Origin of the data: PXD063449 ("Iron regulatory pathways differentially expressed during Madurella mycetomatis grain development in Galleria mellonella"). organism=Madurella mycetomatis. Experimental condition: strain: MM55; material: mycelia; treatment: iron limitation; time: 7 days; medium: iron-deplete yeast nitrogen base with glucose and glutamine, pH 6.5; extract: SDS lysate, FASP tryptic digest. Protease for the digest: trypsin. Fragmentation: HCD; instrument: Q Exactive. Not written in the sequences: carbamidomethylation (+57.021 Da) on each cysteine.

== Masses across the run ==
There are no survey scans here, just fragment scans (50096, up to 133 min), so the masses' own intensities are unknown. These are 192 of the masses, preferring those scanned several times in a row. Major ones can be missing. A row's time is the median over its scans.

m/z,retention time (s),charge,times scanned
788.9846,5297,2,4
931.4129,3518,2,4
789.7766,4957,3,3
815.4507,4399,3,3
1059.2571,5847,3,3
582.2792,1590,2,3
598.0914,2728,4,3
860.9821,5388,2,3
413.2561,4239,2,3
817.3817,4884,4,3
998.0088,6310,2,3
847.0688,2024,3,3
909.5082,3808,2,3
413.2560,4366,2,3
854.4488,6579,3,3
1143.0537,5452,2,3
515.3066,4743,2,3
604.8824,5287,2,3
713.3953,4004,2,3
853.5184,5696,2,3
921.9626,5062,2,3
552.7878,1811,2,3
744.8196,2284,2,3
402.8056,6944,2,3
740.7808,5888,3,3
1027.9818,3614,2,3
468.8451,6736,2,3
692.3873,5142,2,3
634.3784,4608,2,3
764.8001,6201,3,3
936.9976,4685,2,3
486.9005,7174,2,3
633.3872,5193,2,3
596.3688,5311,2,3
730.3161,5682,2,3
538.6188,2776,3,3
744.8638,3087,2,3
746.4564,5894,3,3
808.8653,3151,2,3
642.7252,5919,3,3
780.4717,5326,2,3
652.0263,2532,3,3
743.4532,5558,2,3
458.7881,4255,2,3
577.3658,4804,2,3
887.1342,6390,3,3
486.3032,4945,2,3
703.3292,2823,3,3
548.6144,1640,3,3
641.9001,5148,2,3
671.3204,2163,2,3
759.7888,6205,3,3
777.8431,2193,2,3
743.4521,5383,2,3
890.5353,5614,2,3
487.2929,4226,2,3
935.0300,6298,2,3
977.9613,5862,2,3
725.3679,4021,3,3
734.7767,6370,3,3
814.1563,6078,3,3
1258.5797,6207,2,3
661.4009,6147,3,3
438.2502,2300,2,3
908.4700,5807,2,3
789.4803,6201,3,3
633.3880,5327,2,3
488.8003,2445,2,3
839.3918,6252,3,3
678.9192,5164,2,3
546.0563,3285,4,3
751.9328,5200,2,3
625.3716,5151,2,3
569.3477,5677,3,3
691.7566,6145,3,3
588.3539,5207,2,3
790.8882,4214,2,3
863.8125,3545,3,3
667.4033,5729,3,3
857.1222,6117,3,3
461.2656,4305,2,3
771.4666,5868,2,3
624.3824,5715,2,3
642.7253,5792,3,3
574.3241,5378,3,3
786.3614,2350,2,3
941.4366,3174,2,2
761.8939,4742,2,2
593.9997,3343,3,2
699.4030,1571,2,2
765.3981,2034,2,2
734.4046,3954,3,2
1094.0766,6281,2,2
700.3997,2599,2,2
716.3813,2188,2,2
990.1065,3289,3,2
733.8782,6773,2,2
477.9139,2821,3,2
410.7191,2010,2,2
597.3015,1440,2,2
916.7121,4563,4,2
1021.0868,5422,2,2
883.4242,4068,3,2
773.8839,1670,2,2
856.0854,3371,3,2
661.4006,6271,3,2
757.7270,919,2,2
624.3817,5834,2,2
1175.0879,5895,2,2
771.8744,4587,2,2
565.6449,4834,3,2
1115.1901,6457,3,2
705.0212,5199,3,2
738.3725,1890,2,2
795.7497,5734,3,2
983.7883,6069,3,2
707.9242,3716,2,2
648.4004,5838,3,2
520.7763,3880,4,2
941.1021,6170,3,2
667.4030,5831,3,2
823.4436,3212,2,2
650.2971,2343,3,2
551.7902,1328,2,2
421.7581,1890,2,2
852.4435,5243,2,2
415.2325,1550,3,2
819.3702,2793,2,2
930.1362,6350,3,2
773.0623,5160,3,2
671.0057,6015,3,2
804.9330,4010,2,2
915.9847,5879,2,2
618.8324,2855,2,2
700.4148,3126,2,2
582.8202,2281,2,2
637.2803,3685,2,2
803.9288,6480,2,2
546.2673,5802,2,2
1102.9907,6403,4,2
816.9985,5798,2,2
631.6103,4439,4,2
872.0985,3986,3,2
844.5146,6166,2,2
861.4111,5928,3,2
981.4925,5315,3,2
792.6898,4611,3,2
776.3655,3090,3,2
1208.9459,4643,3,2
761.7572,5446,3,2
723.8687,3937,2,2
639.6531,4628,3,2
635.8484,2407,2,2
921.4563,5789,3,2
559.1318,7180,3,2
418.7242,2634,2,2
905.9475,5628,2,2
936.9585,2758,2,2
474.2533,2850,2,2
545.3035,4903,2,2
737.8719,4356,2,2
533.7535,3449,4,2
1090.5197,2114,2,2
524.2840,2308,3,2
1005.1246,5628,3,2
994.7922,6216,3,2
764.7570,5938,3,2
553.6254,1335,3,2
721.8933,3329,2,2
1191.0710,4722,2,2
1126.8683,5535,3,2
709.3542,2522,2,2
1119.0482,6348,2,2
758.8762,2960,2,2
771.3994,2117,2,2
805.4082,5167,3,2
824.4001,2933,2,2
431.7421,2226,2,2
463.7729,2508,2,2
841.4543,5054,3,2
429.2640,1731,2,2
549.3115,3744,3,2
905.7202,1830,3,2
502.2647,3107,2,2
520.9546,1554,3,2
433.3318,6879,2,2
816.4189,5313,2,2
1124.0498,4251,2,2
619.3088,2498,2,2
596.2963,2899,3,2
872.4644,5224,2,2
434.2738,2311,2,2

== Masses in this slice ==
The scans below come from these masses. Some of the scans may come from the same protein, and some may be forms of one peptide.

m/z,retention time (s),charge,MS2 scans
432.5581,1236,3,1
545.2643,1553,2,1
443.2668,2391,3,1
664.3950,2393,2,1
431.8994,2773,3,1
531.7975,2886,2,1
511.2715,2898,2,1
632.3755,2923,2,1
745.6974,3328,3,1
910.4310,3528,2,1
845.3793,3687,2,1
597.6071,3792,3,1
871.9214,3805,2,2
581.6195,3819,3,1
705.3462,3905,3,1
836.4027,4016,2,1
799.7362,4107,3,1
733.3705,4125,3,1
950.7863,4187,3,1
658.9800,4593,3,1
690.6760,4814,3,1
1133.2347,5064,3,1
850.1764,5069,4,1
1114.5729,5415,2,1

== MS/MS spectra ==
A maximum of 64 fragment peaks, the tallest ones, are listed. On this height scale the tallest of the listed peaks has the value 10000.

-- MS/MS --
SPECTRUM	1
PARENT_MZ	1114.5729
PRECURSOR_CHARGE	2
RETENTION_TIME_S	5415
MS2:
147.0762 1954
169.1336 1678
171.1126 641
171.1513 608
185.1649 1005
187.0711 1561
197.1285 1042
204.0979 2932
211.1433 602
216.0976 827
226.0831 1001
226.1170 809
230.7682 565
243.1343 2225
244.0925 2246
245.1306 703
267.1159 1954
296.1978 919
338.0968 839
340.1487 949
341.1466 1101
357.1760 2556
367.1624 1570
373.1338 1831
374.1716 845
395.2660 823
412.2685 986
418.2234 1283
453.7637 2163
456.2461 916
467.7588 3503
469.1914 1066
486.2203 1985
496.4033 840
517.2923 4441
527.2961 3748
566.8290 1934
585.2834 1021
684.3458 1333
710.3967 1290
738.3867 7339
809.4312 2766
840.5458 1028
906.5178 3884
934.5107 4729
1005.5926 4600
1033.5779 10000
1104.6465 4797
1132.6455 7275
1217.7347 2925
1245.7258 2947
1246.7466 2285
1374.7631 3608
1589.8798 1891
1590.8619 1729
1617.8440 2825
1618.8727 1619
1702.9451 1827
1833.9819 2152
ID: AAIRDPNPVVVLENELMYGQ
Probability correct: 0.99
Protein: Pyruvate dehydrogenase E1 component subunit beta (MMYC01_206858, A0A175W190)
Explained peaks: 147.08 y1; 169.13 internal-PV-CO; 187.07 y2-NH3; 197.13 internal-PV; 204.10 y2; 216.10 internal-EN-CO; 226.08 internal-EN-H2O; 243.13 internal-LE; 244.09 internal-EN; 245.13 internal-LM; 296.20 internal-PVV; 357.18 internal-LEN; 367.16 y3; 373.13 internal-ENE; 374.17 internal-ELM; 395.27 internal-PVVV; 412.27 b4; 456.25 internal-VLEN; 486.22 internal-LENE; 517.29 b10++; 527.30 b5; 566.83 b11++; 710.40 a7; 738.39 b7; 809.43 b15++; 906.52 a9; 934.51 b9; 1033.58 b10; 1104.65 a11; 1132.65 b11; 1217.73 a12; 1245.73 b12; 1374.76 b13; 1617.84 b15

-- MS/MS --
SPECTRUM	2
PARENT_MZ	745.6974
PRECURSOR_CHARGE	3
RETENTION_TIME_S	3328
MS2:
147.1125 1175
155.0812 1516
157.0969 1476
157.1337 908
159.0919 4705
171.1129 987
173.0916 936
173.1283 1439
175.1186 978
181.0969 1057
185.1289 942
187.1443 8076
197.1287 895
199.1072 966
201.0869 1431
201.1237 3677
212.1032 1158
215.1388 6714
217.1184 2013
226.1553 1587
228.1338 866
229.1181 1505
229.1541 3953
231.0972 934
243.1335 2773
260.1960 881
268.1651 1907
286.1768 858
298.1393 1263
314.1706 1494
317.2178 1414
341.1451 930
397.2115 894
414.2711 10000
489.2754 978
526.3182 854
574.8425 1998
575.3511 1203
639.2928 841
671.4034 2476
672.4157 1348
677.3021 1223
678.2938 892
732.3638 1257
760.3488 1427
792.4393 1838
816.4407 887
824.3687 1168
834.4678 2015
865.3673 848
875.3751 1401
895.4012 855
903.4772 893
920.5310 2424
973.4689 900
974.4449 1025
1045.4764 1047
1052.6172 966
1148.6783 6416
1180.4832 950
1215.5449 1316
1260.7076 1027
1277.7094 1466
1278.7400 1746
ID: GVAAQHSQDYSAWYGSIPGLK
Probability correct: 0.90
Protein: Pyruvate dehydrogenase E1 component subunit beta (MMYC01_206858, A0A175W190)
Explained peaks: 147.11 y1; 157.10 b2; 159.09 immonium W; 228.13 b3; 260.20 y2; 268.17 internal-IPG; 317.22 y3; 414.27 y4; 671.40 y7; 834.47 y8; 1215.54 b12

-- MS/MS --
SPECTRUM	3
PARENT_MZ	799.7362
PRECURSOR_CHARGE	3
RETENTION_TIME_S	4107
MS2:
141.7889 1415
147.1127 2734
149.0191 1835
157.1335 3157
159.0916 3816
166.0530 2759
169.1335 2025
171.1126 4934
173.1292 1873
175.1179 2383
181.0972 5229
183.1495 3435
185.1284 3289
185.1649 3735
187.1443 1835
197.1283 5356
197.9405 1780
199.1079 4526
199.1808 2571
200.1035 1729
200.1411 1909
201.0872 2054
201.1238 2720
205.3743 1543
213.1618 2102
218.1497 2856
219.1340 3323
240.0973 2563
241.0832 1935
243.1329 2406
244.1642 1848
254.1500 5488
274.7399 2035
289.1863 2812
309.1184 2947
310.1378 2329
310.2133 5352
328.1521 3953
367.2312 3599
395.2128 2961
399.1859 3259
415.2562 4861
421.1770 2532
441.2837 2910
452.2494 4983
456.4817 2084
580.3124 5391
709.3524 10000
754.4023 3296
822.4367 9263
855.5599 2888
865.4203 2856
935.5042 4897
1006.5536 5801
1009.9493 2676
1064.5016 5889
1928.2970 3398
ID: AQKLEEMSFPTEALIEQYAAK
Probability correct: 0.99
Protein: Pyruvate dehydrogenase E1 component subunit beta (MMYC01_206858, A0A175W190)
Explained peaks: 147.11 y1; 200.10 b2; 200.14 y2-H2O; 201.12 y2-NH3; 218.15 y2; 289.19 y3; 310.14 internal-PTE-H2O; 328.15 internal-PTE; 399.19 internal-PTEA; 441.28 b4; 452.25 y4; 580.31 y5; 709.35 y6; 822.44 y7; 1006.55 y9; 1064.50 b9

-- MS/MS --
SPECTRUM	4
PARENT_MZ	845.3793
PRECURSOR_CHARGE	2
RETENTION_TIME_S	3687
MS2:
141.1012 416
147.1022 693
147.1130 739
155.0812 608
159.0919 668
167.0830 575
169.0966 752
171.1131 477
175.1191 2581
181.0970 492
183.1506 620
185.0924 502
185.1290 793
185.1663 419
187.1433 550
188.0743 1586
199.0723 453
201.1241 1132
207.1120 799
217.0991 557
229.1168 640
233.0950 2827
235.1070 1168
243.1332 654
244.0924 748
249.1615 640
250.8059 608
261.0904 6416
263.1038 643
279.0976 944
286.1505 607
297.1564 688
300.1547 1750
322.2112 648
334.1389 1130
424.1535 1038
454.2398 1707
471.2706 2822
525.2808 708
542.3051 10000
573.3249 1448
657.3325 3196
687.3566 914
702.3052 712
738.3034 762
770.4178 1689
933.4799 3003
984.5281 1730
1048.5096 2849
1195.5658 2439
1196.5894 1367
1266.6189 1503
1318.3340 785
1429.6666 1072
ID: MEYAFDYLDAPAQR
Probability correct: 0.99
Protein: Pyruvate dehydrogenase E1 component subunit beta (MMYC01_206858, A0A175W190)
Explained peaks: 141.10 internal-AP-CO; 169.10 internal-AP; 175.12 y1; 201.12 internal-LD-CO; 207.11 internal-YA-CO; 229.12 internal-LD; 233.10 a2; 235.11 internal-YA; 261.09 b2; 263.10 internal-FD; 279.10 internal-DY; 286.15 y2-NH3; 297.16 internal-PAQ; 300.15 internal-LDA; 334.14 internal-AFD; 424.15 b3; 454.24 y4-NH3; 471.27 y4; 525.28 y5-NH3; 542.31 y5; 657.33 y6; 770.42 y7; 933.48 y8; 1048.51 y9; 1195.57 y10; 1266.62 y11; 1429.67 y12

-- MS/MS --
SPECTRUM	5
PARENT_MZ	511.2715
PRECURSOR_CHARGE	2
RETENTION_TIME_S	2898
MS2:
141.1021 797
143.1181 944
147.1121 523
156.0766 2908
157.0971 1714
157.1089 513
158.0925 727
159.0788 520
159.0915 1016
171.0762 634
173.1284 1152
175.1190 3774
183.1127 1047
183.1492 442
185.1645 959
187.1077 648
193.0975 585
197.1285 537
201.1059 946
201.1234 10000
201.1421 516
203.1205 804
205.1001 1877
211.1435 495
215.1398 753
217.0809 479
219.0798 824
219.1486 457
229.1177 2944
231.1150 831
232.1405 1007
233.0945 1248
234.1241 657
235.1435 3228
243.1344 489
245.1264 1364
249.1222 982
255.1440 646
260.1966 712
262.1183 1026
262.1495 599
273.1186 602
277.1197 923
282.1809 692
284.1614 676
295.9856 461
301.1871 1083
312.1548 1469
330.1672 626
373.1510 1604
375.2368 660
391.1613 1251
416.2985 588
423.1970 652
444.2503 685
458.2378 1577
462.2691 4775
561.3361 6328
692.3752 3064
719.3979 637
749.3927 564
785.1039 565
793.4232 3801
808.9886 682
ID: DLTMVSLSR
Probability correct: 0.99
Protein: Pyruvate dehydrogenase E1 component subunit beta (MMYC01_206858, A0A175W190)
Explained peaks: 157.11 y1-H2O; 158.09 y1-NH3; 175.12 y1; 187.11 internal-VS; 197.13 internal-LT-H2O; 201.12 a2; 203.12 internal-MV-CO; 205.10 internal-TM-CO; 215.14 internal-LT; 229.12 b2; 231.12 internal-MV; 233.09 internal-TM; 245.13 y2-NH3; 262.15 y2; 312.15 b3-H2O; 330.17 b3; 375.24 y3; 444.25 y4-H2O; 462.27 y4; 561.34 y5; 692.38 y6; 793.42 y7

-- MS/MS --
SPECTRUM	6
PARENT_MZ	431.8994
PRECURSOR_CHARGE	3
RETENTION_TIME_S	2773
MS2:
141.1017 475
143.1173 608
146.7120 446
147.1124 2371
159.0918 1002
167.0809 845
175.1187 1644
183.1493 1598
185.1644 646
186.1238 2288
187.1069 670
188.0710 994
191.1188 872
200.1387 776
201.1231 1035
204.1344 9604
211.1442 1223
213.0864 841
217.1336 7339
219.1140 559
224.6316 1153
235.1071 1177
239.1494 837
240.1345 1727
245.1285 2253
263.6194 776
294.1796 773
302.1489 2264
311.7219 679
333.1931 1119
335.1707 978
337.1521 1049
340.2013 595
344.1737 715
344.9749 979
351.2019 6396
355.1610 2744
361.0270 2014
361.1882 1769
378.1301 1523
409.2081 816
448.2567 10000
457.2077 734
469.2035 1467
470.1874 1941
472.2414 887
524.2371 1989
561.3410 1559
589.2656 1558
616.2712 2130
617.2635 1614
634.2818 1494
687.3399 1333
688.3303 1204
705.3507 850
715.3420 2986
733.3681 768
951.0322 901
ID: QKDDFVLPFGK
Probability correct: 0.99
Protein: Pyruvate dehydrogenase E1 component subunit beta (MMYC01_206858, A0A175W190)
Explained peaks: 147.11 y1; 183.15 internal-LP-CO; 186.12 y2-H2O; 187.11 y2-NH3; 204.13 y2; 211.14 internal-LP; 217.13 internal-PF-CO; 224.63 y4++; 235.11 b4-H2O++; 239.15 b2-H2O; 240.13 b2-NH3; 245.13 internal-PF; 302.15 internal-PFG; 333.19 y3-H2O; 351.20 y3; 355.16 b3-NH3; 378.13 internal-DDF; 448.26 y4; 469.20 b4-H2O; 470.19 b4-NH3; 472.24 b8++; 561.34 y5; 616.27 b5-H2O; 617.26 b5-NH3; 634.28 b5; 715.34 b6-H2O

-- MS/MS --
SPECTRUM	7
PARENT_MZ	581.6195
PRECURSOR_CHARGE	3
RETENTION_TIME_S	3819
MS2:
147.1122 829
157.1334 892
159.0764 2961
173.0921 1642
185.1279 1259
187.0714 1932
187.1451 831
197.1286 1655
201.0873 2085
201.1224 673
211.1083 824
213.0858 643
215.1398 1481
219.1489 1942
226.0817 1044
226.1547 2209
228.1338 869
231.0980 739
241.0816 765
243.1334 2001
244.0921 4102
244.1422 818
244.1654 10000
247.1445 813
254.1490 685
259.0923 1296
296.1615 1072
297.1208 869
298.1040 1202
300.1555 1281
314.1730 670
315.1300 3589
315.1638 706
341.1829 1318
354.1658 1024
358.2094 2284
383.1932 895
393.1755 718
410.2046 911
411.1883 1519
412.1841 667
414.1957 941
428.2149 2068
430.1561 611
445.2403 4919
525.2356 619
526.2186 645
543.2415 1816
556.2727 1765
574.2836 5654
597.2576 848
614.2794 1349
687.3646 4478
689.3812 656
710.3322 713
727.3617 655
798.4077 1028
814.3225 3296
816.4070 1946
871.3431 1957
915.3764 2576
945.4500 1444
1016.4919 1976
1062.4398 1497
ID: DALNEALAEELESNPK
Probability correct: 0.99
Protein: Pyruvate dehydrogenase E1 component subunit beta (MMYC01_206858, A0A175W190)
Explained peaks: 147.11 y1; 157.13 internal-AL-CO; 159.08 a2; 173.09 internal-EA-CO; 185.13 internal-AL; 187.07 b2; 201.09 internal-EA; 215.14 internal-EL-CO; 226.08 internal-NE-H2O; 226.15 y2-H2O; 228.13 internal-LN; 231.10 internal-EE-CO; 241.08 internal-EE-H2O; 243.13 internal-EL; 244.09 internal-NE; 244.17 y2; 259.09 internal-EE; 296.16 internal-EAL-H2O; 297.12 internal-NEA-H2O; 300.16 b3; 314.17 internal-EAL; 315.13 internal-NEA; 341.18 y3-NH3; 358.21 y3; 414.20 b4; 428.21 y4-NH3; 445.24 y4; 525.24 b5-H2O; 526.22 b5-NH3; 543.24 b5; 556.27 y5-H2O; 574.28 y5; 597.26 b6-NH3; 614.28 b6; 687.36 y6; 710.33 b7-NH3; 727.36 b7; 798.41 b8; 816.41 y7; 945.45 y8; 1016.49 y9

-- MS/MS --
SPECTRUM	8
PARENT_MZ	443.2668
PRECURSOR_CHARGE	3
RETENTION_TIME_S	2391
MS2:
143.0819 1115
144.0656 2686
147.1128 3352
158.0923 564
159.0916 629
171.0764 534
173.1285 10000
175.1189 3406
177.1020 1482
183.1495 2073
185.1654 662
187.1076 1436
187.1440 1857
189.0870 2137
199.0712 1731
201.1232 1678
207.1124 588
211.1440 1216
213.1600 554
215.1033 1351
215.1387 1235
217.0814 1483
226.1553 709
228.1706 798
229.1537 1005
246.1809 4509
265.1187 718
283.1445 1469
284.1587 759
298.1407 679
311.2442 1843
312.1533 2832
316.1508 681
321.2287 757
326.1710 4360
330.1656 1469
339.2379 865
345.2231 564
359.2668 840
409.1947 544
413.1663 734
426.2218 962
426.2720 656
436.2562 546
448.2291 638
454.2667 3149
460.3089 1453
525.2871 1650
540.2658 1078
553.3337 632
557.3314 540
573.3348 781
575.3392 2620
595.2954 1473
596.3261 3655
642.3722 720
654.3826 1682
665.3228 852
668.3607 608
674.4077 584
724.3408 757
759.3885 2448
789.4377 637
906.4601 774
ID: SIKPLDVDTIVK
Probability correct: 0.99
Protein: Pyruvate dehydrogenase E1 component subunit beta (MMYC01_206858, A0A175W190)
Explained peaks: 147.11 y1; 173.13 a2; 201.12 b2; 228.17 y2-H2O; 229.15 y2-NH3; 246.18 y2; 298.14 internal-VDT-H2O; 312.15 internal-DTI-H2O; 316.15 internal-VDT; 326.17 internal-PLD; 330.17 internal-DTI; 339.24 internal-IKP; 359.27 y3; 426.27 b4; 454.27 internal-KPLD; 460.31 y4; 540.27 internal-PLDVD; 557.33 y5-H2O; 575.34 y5; 654.38 b6; 674.41 y6; 789.44 y7
Further peaks fit a co-eluting peptide: DTGFFYAVNHR, 3+, precursor 442.88. Ions: 175.12 y1; 217.08 b2; 426.22 y3; 525.29 y4; 596.33 y5; 759.39 y6; 906.46 y7

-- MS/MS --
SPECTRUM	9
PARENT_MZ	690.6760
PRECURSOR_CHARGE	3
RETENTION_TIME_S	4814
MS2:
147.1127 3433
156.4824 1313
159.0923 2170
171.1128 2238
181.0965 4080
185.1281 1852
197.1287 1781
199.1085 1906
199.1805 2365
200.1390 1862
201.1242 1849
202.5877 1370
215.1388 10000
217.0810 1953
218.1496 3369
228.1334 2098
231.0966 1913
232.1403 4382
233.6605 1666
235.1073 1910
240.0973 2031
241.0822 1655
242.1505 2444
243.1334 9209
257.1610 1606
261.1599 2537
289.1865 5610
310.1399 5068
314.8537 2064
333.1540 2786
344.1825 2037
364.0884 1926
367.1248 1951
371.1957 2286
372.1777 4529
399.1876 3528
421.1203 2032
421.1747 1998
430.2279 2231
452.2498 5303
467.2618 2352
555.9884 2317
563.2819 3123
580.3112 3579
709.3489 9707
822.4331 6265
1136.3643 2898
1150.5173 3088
Against scan 3, this peptide measures about 327.18 Da lighter. Recurring here: scan 3's y1, y2, y3, y4, y5, y6 and y7.
ID: LEEMSFPTEALIEQYAAK
Probability correct: 0.99
Protein: Pyruvate dehydrogenase E1 component subunit beta (MMYC01_206858, A0A175W190)
Explained peaks: 147.11 y1; 171.11 internal-PT-CO; 181.10 internal-PT-H2O; 185.13 internal-AL; 199.11 internal-PT; 200.14 y2-H2O; 201.12 y2-NH3; 215.14 a2; 218.15 y2; 231.10 internal-TE; 235.11 internal-SF; 243.13 b2; 289.19 y3; 344.18 a3; 372.18 b3; 399.19 internal-PTEA; 452.25 y4; 563.28 y5-NH3; 580.31 y5; 709.35 y6; 822.43 y7

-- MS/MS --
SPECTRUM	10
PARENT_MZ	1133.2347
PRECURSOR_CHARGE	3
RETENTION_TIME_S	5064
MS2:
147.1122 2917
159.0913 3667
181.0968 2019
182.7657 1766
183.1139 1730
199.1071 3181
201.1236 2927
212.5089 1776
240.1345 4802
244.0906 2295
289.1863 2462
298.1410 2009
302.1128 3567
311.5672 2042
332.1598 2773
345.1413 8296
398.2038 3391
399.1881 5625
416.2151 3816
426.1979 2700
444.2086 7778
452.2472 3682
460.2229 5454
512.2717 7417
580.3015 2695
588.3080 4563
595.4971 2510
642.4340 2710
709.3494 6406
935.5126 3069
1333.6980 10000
Against scan 3, the neutral mass is about 1000.50 Da heavier. Recurring here: that scan's y1, y3, y4, y5 and y6.
ID: VTGADVPTPYAQKLEEMSFPTEALIEQYAAK
Probability correct: 0.90
Protein: Pyruvate dehydrogenase E1 component subunit beta (MMYC01_206858, A0A175W190)
Explained peaks: 147.11 y1; 181.10 internal-PT-H2O; 183.11 b2-H2O; 199.11 internal-PT; 201.12 b2; 240.13 b3-H2O; 244.09 internal-GAD; 289.19 y3; 332.16 internal-PYA; 345.14 internal-TGAD; 399.19 internal-PTEA; 416.22 a5; 426.20 b5-H2O; 444.21 b5; 452.25 y4; 512.27 internal-PTEAL; 580.30 y5; 588.31 internal-PYAQK; 709.35 y6; 935.51 y8; 1333.70 y12

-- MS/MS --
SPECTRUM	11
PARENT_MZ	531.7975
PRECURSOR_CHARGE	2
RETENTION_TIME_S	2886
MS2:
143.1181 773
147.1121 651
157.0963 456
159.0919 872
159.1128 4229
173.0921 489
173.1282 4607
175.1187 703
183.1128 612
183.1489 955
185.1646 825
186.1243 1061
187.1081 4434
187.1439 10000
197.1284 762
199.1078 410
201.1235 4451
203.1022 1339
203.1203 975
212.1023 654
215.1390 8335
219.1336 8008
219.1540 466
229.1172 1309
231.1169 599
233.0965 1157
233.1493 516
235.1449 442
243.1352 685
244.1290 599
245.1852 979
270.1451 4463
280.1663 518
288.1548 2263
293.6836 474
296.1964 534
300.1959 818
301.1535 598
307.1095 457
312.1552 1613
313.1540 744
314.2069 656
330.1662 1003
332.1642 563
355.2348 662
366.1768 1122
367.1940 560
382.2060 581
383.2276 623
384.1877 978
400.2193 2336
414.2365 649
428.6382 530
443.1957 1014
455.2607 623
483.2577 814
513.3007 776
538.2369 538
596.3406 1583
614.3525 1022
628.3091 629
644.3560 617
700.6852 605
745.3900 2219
ID: VGKDLTMVSL
Probability correct: 0.99
Protein: Pyruvate dehydrogenase E1 component subunit beta (MMYC01_206858, A0A175W190)
Explained peaks: 157.10 b2; 201.12 y2-H2O; 219.13 y2; 300.20 y3-H2O; 312.16 internal-DLT-H2O; 330.17 internal-DLT; 332.16 internal-TMV; 382.21 b4-H2O; 400.22 b4; 414.24 internal-GKDL; 513.30 b5; 596.34 b6-H2O; 614.35 b6; 745.39 b7

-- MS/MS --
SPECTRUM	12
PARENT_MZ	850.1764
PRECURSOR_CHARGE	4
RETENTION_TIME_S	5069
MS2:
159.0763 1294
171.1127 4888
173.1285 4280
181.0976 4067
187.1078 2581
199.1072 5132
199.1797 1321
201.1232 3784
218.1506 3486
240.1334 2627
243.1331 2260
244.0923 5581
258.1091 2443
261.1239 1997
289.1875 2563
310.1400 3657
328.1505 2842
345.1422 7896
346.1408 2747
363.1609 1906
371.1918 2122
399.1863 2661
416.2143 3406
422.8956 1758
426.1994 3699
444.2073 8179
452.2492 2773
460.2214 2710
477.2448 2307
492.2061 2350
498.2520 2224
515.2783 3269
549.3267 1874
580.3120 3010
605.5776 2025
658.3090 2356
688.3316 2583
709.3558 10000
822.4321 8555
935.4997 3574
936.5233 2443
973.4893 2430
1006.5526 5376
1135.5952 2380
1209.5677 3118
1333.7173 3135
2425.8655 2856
The same neutral mass as scan 10, at another charge and at about the same time. Recurring here: that scan's b2, b5, y3, y4, y5, y6 and y12.
ID: VTGADVPTPYAQKLEEMSFPTEALIEQYAAK
Probability correct: 0.90
Protein: Pyruvate dehydrogenase E1 component subunit beta (MMYC01_206858, A0A175W190)
Explained peaks: 173.13 a2; 201.12 b2; 218.15 y2; 240.13 b3-H2O; 244.09 internal-GAD; 289.19 y3; 310.14 internal-PTE-H2O; 328.15 internal-PTE; 345.14 internal-TGAD; 371.19 internal-IEQ; 399.19 internal-PTEA; 416.21 a5; 426.20 b5-H2O; 444.21 b5; 452.25 y4; 460.22 internal-PYAQ; 492.21 internal-EQYA; 580.31 y5; 709.36 y6; 822.43 y7; 1006.55 y9; 1135.60 y10; 1333.72 y12

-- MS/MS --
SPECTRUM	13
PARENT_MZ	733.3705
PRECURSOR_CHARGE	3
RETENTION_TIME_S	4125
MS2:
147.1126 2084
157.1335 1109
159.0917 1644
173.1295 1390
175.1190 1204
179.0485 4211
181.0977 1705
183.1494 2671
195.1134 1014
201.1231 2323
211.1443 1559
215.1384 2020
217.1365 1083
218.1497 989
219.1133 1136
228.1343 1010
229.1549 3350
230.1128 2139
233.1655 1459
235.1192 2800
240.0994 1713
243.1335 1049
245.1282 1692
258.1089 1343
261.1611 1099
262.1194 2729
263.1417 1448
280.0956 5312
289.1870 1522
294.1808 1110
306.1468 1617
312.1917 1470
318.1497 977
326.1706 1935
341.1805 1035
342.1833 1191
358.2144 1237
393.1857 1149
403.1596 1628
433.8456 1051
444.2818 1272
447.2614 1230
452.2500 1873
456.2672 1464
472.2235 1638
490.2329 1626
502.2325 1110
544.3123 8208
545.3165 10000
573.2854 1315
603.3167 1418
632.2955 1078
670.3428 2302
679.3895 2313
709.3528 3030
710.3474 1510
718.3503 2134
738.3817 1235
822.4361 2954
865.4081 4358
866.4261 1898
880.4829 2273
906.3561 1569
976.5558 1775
Compared with scan 9, the neutral mass is about 128.08 Da heavier. Recurring here: that scan's y1, y2, y3, y4, y6 and y7.
ID: KLEEMSFPTEALIEQYAAK
Probability correct: 0.99
Protein: Pyruvate dehydrogenase E1 component subunit beta (MMYC01_206858, A0A175W190)
Explained peaks: 147.11 y1; 201.12 y2-NH3; 218.15 y2; 289.19 y3; 452.25 y4; 632.30 b11++; 709.35 y6; 718.35 b6; 822.44 y7; 865.41 b7

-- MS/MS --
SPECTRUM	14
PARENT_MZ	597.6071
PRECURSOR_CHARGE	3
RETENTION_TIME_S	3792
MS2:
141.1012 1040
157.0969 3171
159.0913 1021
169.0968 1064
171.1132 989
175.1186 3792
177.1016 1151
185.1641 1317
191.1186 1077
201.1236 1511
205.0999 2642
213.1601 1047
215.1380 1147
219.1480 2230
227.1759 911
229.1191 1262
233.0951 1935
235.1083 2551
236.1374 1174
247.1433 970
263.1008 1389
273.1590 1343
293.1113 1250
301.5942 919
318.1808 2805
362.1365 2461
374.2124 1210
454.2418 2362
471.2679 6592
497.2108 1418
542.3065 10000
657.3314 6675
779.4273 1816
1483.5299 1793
Relative to scan 4, this peptide measures about 101.06 Da heavier. Recurring here: that scan's y1, y4, y5 and y6. Moved by the same mass: scan 4's b2 to 362.14 (b3 here).
ID: TMEYAFDYLDAPAQR
Probability correct: 0.99
Protein: Pyruvate dehydrogenase E1 component subunit beta (MMYC01_206858, A0A175W190)
Explained peaks: 141.10 internal-AP-CO; 169.10 internal-AP; 175.12 y1; 201.12 internal-LD-CO; 205.10 a2; 229.12 internal-LD; 233.10 b2; 235.11 internal-YA; 236.14 y4++; 263.10 internal-FD; 293.11 internal-EY; 362.14 b3; 374.21 y3; 454.24 y4-NH3; 471.27 y4; 542.31 y5; 657.33 y6

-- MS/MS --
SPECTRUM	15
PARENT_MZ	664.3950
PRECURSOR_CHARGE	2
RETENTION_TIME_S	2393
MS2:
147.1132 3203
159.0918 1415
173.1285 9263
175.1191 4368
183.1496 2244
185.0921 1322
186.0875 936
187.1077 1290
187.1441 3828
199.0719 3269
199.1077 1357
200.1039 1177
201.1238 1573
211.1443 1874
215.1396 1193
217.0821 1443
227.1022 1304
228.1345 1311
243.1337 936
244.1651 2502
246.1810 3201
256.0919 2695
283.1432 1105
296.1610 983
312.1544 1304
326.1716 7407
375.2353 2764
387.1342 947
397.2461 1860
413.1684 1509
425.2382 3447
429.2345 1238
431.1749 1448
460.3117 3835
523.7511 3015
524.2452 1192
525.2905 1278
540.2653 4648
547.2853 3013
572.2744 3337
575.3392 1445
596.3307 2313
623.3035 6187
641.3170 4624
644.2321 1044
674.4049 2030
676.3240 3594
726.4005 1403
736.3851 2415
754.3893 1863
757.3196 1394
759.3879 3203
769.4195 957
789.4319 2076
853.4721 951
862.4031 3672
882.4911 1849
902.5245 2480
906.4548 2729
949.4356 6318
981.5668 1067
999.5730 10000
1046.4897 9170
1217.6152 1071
Same neutral mass as scan 8, at another charge and at about the same time. Shared peaks include scan 8's b2, y1, y2, y4, y5, y6 and y7.
ID: SIKPLDVDTIVK
Probability correct: 0.99
Protein: Pyruvate dehydrogenase E1 component subunit beta (MMYC01_206858, A0A175W190)
Explained peaks: 147.11 y1; 173.13 a2; 201.12 b2; 246.18 y2; 326.17 internal-PLD; 425.24 internal-PLDV; 429.23 internal-VDTI; 431.17 internal-DVDT; 460.31 y4; 540.27 internal-PLDVD; 575.34 y5; 641.32 internal-PLDVDT; 674.40 y6; 789.43 y7; 902.52 y8; 981.57 y9-H2O; 999.57 y9

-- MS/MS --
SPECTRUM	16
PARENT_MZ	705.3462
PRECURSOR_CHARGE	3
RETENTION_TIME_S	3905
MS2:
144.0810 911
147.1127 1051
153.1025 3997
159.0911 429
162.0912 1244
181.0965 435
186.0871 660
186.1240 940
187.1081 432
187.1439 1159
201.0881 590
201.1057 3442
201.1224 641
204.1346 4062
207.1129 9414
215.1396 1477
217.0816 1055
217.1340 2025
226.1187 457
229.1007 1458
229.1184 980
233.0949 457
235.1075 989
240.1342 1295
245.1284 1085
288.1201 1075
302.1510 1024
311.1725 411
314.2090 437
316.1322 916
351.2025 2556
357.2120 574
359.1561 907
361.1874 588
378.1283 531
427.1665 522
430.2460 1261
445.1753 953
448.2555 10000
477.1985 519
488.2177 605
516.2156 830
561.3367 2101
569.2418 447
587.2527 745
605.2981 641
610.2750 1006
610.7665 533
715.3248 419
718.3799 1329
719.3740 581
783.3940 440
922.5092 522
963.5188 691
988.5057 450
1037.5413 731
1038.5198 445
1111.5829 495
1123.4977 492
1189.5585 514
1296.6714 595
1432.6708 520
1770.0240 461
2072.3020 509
Compared with scan 6, the neutral mass is about 820.34 Da heavier. The peaks in common include scan 6's y1, y2, y3, y4 and y5.
ID: SFPMSEAAQKDDFVLPFGK
Probability correct: 0.99
Protein: Pyruvate dehydrogenase E1 component subunit beta (MMYC01_206858, A0A175W190)
Explained peaks: 147.11 y1; 186.12 y2-H2O; 187.11 y2-NH3; 201.09 internal-EA; 201.11 internal-PM-CO; 204.13 y2; 207.11 a2; 217.08 internal-SE; 217.13 internal-FP-CO; 229.10 internal-PM; 235.11 b2; 245.13 internal-FP; 288.12 internal-SEA; 302.15 internal-PFG; 316.13 internal-PMS; 351.20 y3; 359.16 internal-KDD; 378.13 internal-DDF; 430.25 y4-H2O; 445.18 internal-PMSE; 448.26 y4; 477.20 internal-DDFV; 516.22 internal-PMSEA; 561.34 y5; 587.25 internal-PMSEAA; 718.38 y13++; 922.51 y8; 1037.54 y9

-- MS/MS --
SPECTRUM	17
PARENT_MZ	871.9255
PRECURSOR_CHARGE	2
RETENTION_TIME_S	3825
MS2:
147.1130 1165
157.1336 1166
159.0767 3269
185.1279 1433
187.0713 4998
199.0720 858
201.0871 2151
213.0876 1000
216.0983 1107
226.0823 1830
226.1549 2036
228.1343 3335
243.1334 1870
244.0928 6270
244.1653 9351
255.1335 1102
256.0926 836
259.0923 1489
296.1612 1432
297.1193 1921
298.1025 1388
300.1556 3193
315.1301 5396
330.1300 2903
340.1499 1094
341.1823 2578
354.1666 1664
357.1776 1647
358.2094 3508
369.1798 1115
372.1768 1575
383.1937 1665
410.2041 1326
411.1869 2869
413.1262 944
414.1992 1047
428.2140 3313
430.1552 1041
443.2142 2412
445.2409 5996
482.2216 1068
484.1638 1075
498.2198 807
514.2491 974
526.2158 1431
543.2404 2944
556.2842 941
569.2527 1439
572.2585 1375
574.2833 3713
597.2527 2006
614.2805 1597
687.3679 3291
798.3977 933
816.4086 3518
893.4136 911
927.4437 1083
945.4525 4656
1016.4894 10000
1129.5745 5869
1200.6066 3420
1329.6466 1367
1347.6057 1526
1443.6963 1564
Same neutral mass as scan 7, at another charge and at about the same time. Shared peaks include that scan's y2, y3, y4, y5, y6, y7, y8 and y9.
ID: DALNEALAEELESNPK
Probability correct: 0.99
Protein: Pyruvate dehydrogenase E1 component subunit beta (MMYC01_206858, A0A175W190)
Explained peaks: 147.11 y1; 157.13 internal-AL-CO; 159.08 a2; 185.13 internal-AL; 187.07 b2; 201.09 internal-EA; 216.10 internal-NE-CO; 226.08 internal-NE-H2O; 226.15 y2-H2O; 228.13 internal-LN; 243.13 internal-EL; 244.09 internal-NE; 244.17 y2; 259.09 internal-EE; 297.12 internal-NEA-H2O; 300.16 b3; 315.13 internal-NEA; 330.13 internal-AEE; 341.18 y3-NH3; 354.17 internal-EEL-H2O; 357.18 internal-LNE; 358.21 y3; 372.18 internal-EEL; 414.20 b4; 428.21 y4-NH3; 443.21 internal-LAEE; 445.24 y4; 526.22 b5-NH3; 543.24 b5; 556.28 y10-H2O++; 574.28 y5; 597.25 b6-NH3; 614.28 b6; 687.37 y6; 798.40 b8; 816.41 y7; 927.44 b9; 945.45 y8; 1016.49 y9; 1129.57 y10; 1200.61 y11; 1329.65 y12; 1443.70 y13

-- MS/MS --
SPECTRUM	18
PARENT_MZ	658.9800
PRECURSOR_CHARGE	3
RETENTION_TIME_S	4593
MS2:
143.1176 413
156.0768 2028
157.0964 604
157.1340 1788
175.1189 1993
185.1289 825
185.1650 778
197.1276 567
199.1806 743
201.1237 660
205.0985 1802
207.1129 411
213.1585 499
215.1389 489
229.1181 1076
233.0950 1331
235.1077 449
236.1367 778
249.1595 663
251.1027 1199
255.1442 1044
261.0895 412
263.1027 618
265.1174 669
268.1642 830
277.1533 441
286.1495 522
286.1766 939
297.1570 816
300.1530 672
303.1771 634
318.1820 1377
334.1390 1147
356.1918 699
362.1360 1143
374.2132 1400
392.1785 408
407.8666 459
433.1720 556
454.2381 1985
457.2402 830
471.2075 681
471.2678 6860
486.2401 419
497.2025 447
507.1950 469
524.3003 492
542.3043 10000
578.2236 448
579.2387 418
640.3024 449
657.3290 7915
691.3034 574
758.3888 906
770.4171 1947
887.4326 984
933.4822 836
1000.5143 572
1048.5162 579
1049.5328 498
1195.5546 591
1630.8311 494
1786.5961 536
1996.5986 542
Compared with scan 14, this peptide measures about 184.12 Da heavier. Shared peaks include scan 14's y1, y3, y4, y4++, y5 and y6.
ID: ALTMEYAFDYLDAPAQR
Probability correct: 0.99
Protein: Pyruvate dehydrogenase E1 component subunit beta (MMYC01_206858, A0A175W190)
Explained peaks: 157.13 a2; 175.12 y1; 185.13 b2; 197.13 internal-LT-H2O; 201.12 internal-LD-CO; 205.10 internal-TM-CO; 207.11 internal-YA-CO; 215.14 internal-LT; 229.12 internal-LD; 233.10 internal-TM; 235.11 internal-YA; 236.14 y4++; 249.16 internal-YL-CO; 261.09 internal-ME; 263.10 internal-FD; 268.16 b3-H2O; 277.15 internal-YL; 286.15 y2-NH3; 286.18 b3; 297.16 internal-PAQ; 300.15 internal-LDA; 303.18 y2; 334.14 internal-AFD; 362.14 internal-TME; 374.21 y3; 392.18 internal-DYL; 454.24 y4-NH3; 471.27 y4; 497.20 internal-YAFD; 542.30 y5; 640.30 y6-NH3; 657.33 y6; 691.30 b6-H2O; 770.42 y7; 933.48 y8; 1048.52 y9; 1195.55 y10

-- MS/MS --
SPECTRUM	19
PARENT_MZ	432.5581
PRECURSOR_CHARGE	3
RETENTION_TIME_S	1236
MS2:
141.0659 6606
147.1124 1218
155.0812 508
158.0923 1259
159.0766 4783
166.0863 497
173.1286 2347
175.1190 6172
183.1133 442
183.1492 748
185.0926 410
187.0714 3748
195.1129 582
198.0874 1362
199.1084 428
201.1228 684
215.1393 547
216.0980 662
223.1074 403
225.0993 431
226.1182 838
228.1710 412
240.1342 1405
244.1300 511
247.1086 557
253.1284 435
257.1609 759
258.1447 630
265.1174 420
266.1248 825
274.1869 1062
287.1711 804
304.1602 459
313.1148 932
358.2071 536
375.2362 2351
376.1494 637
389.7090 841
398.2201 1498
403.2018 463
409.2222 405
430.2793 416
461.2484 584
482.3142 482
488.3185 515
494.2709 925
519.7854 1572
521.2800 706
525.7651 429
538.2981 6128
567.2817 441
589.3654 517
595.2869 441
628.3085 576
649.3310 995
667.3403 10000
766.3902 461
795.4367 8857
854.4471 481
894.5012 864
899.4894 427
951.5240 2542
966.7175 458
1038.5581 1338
ID: ADASGVKEYTVR
Probability correct: 0.99
Protein: Pyruvate dehydrogenase E1 component subunit beta (MMYC01_206858, A0A175W190)
Explained peaks: 158.09 y1-NH3; 159.08 a2; 173.13 internal-TV-CO; 175.12 y1; 183.11 internal-TV-H2O; 187.07 b2; 198.09 internal-ASG-H2O; 201.12 internal-TV; 216.10 internal-ASG; 226.12 internal-SGV-H2O; 228.17 internal-VK; 240.13 internal-KE-H2O; 244.13 internal-SGV; 247.11 internal-YT-H2O; 257.16 y2-NH3; 258.14 internal-KE; 265.12 internal-YT; 274.19 y2; 358.21 y3-NH3; 375.24 y3; 389.71 y6-NH3++; 398.22 y6++; 519.79 y9++; 538.30 y4; 649.33 y5-H2O; 667.34 y5; 795.44 y6; 894.50 y7; 951.52 y8; 1038.56 y9

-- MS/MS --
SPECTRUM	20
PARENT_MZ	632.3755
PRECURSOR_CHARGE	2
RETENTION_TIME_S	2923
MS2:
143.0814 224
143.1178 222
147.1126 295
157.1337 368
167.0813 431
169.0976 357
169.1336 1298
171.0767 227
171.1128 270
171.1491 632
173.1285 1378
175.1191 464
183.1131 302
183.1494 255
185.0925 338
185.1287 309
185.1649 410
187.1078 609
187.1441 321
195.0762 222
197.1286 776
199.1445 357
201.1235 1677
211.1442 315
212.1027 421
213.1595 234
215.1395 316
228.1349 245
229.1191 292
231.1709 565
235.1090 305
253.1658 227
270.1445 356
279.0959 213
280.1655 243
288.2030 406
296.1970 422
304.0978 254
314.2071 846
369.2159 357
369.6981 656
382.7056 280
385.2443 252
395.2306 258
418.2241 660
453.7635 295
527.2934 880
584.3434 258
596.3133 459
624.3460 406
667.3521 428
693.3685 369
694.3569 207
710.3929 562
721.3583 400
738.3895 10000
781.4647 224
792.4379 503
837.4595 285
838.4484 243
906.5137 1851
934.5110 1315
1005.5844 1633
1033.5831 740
Compared with scan 1, the neutral mass is about 964.39 Da lighter. Recurring here: that scan's b5, b7, b9 and b10.
ID: AAIRDPNPVVVL
Probability correct: 0.99
Protein: Pyruvate dehydrogenase E1 component subunit beta (MMYC01_206858, A0A175W190)
Explained peaks: 143.08 b2; 213.16 y2-H2O; 231.17 y2; 296.20 internal-PVV; 369.70 b7++; 418.22 b8++; 527.29 b5; 624.35 b6; 710.39 a7; 721.36 b7-NH3; 738.39 b7; 906.51 a9; 934.51 b9; 1005.58 a10; 1033.58 b10

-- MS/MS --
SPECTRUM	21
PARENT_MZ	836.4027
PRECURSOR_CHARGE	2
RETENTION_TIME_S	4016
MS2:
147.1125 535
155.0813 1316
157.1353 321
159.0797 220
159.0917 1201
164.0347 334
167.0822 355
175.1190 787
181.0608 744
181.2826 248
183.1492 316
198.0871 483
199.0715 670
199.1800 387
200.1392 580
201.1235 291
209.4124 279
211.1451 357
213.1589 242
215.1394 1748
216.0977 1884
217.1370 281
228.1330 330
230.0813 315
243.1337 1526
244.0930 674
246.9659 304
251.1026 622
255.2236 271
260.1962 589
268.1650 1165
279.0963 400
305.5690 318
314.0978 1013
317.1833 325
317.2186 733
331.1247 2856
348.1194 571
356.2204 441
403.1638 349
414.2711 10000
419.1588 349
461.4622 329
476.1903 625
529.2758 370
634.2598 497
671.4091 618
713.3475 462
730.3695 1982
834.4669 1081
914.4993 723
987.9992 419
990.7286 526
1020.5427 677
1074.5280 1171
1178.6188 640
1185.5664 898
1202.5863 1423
Against scan 2, the neutral mass is about 563.28 Da lighter. Shared peaks include scan 2's y1, y2, y3, y4, y7 and y8.
ID: SQDYSAWYGSIPGLK
Probability correct: 0.99
Protein: Pyruvate dehydrogenase E1 component subunit beta (MMYC01_206858, A0A175W190)
Explained peaks: 147.11 y1; 155.08 internal-PG; 159.09 immonium W; 183.15 internal-IP-CO; 198.09 b2-H2O; 199.07 b2-NH3; 201.12 internal-SI; 211.15 internal-IP; 216.10 b2; 244.09 internal-QD; 251.10 internal-YS; 260.20 y2; 268.17 internal-IPG; 279.10 internal-DY; 314.10 b3-NH3; 317.22 y3; 331.12 b3; 414.27 y4; 671.41 y7; 834.47 y8; 1020.54 y9; 1178.62 y11

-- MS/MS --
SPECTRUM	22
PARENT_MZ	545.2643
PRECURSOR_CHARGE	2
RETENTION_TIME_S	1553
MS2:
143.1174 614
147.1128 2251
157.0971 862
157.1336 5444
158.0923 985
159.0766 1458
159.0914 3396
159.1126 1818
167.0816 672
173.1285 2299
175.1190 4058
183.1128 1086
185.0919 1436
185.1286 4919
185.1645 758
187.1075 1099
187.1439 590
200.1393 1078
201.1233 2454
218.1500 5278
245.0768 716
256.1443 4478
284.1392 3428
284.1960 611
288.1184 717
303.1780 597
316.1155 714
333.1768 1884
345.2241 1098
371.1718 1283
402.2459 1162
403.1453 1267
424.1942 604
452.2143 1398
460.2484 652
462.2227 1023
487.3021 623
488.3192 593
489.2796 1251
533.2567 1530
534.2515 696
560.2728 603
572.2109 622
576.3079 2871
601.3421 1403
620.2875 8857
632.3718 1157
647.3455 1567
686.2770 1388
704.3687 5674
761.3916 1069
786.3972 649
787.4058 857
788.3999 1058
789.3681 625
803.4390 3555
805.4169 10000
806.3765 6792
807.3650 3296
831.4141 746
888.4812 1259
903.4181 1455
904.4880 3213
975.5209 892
ID: VSPWSAEDAK
Probability correct: 0.99
Protein: Pyruvate dehydrogenase E1 component subunit beta (MMYC01_206858, A0A175W190)
Explained peaks: 147.11 y1; 159.09 immonium W; 159.11 a2; 187.11 b2; 200.14 y2-H2O; 201.12 y2-NH3; 218.15 y2; 288.12 internal-SAE; 316.12 internal-AED; 333.18 y3; 371.17 internal-SPW; 403.15 internal-SAED; 452.21 y8++; 462.22 y4; 533.26 y5; 620.29 y6; 686.28 internal-PWSAED; 903.42 y8

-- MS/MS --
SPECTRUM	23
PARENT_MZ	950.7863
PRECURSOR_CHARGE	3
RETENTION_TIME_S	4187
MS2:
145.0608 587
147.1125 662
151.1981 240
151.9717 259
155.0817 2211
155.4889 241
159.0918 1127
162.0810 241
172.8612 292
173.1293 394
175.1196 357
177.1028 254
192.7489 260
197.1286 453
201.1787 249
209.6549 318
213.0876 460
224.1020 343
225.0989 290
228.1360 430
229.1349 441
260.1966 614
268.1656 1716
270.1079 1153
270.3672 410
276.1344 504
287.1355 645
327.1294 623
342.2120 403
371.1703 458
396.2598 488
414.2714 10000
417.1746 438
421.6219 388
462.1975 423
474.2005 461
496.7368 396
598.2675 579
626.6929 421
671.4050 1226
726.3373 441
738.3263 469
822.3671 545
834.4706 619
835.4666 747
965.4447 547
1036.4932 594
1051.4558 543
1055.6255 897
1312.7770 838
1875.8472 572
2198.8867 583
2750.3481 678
Relative to scan 2, the neutral mass is about 615.27 Da heavier. Shared peaks include scan 2's y1, y2, y4, y7 and y8.
ID: GPN[Deamidated]GFAAGVAAQHSQDYSAWYGSIPGLK
Probability correct: 0.90
Protein: Pyruvate dehydrogenase E1 component subunit beta (MMYC01_206858, A0A175W190)
Explained peaks: 145.06 internal-GS; 147.11 y1; 155.08 b2; 159.09 immonium W; 213.09 internal-PN[Deamidated]; 225.10 internal-HS; 228.14 internal-AGV; 260.20 y2; 268.17 internal-IPG; 270.11 b3; 276.13 internal-GFA; 327.13 b4; 396.26 y4-H2O; 414.27 y4; 417.17 internal-PN[Deamidated]GF; 474.20 b5; 671.41 y7; 834.47 y8

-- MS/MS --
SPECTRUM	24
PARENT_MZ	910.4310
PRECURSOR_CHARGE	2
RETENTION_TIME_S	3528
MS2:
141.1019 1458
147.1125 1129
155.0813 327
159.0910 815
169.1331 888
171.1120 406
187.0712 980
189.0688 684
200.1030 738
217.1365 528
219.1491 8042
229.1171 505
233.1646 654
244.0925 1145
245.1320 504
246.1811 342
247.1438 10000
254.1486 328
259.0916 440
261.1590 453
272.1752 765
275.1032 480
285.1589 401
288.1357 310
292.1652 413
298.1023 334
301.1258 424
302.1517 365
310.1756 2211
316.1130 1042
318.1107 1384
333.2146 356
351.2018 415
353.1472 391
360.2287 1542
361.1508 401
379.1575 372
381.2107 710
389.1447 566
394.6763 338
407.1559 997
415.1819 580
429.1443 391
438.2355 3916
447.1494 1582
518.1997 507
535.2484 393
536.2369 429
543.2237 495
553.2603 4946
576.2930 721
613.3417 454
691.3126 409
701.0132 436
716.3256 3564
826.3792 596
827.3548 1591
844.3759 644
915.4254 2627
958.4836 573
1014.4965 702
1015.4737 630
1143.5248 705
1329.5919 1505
ID: VFIMGEEVAQYN[Deamidated]GAYK
Probability correct: 0.99
Protein: Pyruvate dehydrogenase E1 component subunit beta (MMYC01_206858, A0A175W190)
Explained peaks: 147.11 y1; 171.11 internal-VA; 187.07 internal-GE; 189.07 internal-MG; 200.10 internal-AQ; 217.14 internal-IM-CO; 219.15 a2; 229.12 internal-EV; 233.16 internal-FI-CO; 244.09 internal-N[Deamidated]GA; 245.13 internal-IM; 247.14 b2; 259.09 internal-EE; 261.16 internal-FI; 292.17 y2-H2O; 298.10 internal-GEE-H2O; 302.15 internal-IMG; 310.18 y2; 316.11 internal-GEE; 318.11 internal-MGE; 360.23 b3; 381.21 y3; 407.16 internal-QYN[Deamidated]; 415.18 internal-GEEV; 438.24 y4; 536.24 y5-NH3; 553.26 y5; 716.33 y6; 827.35 y7-NH3; 844.38 y7; 915.43 y8; 958.48 b9-H2O; 1014.50 y9; 1143.52 y10; 1329.59 y12

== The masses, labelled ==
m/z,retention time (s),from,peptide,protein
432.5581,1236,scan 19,ADASGVKEYTVR,Pyruvate dehydrogenase E1 component subunit beta (A0A175W190)
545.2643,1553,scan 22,VSPWSAEDAK,Pyruvate dehydrogenase E1 component subunit beta (A0A175W190)
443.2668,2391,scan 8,SIKPLDVDTIVK,Pyruvate dehydrogenase E1 component subunit beta (A0A175W190)
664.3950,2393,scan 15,SIKPLDVDTIVK,Pyruvate dehydrogenase E1 component subunit beta (A0A175W190)
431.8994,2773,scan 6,QKDDFVLPFGK,Pyruvate dehydrogenase E1 component subunit beta (A0A175W190)
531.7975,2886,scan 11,VGKDLTMVSL,Pyruvate dehydrogenase E1 component subunit beta (A0A175W190)
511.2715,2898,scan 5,DLTMVSLSR,Pyruvate dehydrogenase E1 component subunit beta (A0A175W190)
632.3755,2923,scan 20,AAIRDPNPVVVL,Pyruvate dehydrogenase E1 component subunit beta (A0A175W190)
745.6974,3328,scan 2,GVAAQHSQDYSAWYGSIPGLK,Pyruvate dehydrogenase E1 component subunit beta (A0A175W190)
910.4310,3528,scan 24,VFIMGEEVAQYN[Deamidated]GAYK,Pyruvate dehydrogenase E1 component subunit beta (A0A175W190)
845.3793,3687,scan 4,MEYAFDYLDAPAQR,Pyruvate dehydrogenase E1 component subunit beta (A0A175W190)
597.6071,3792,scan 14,TMEYAFDYLDAPAQR,Pyruvate dehydrogenase E1 component subunit beta (A0A175W190)
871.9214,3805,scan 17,DALNEALAEELESNPK,Pyruvate dehydrogenase E1 component subunit beta (A0A175W190)
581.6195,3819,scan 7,DALNEALAEELESNPK,Pyruvate dehydrogenase E1 component subunit beta (A0A175W190)
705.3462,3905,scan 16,SFPMSEAAQKDDFVLPFGK,Pyruvate dehydrogenase E1 component subunit beta (A0A175W190)
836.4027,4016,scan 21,SQDYSAWYGSIPGLK,Pyruvate dehydrogenase E1 component subunit beta (A0A175W190)
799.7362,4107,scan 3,AQKLEEMSFPTEALIEQYAAK,Pyruvate dehydrogenase E1 component subunit beta (A0A175W190)
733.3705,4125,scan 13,KLEEMSFPTEALIEQYAAK,Pyruvate dehydrogenase E1 component subunit beta (A0A175W190)
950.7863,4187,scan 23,GPN[Deamidated]GFAAGVAAQHSQDYSAWYGSIPGLK,Pyruvate dehydrogenase E1 component subunit beta (A0A175W190)
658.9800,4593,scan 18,ALTMEYAFDYLDAPAQR,Pyruvate dehydrogenase E1 component subunit beta (A0A175W190)
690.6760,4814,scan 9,LEEMSFPTEALIEQYAAK,Pyruvate dehydrogenase E1 component subunit beta (A0A175W190)
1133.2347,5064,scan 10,VTGADVPTPYAQKLEEMSFPTEALIEQYAAK,Pyruvate dehydrogenase E1 component subunit beta (A0A175W190)
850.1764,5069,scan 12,VTGADVPTPYAQKLEEMSFPTEALIEQYAAK,Pyruvate dehydrogenase E1 component subunit beta (A0A175W190)
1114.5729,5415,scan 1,AAIRDPNPVVVLENELMYGQ,Pyruvate dehydrogenase E1 component subunit beta (A0A175W190)

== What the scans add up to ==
- Scans 1, 2, 3, 4, 5, 6, 7, 8, 9, 10, 11, 12, 13, 14, 15, 16, 17, 18, 19, 20, 21, 22, 23 and 24: 21 peptides of Pyruvate dehydrogenase E1 component subunit beta (MMYC01_206858, A0A175W190). These scans cover residues 43-86, 164-191, 193-202, 207-245, 251-262, 289-300 and 326-373 of its 377 residues.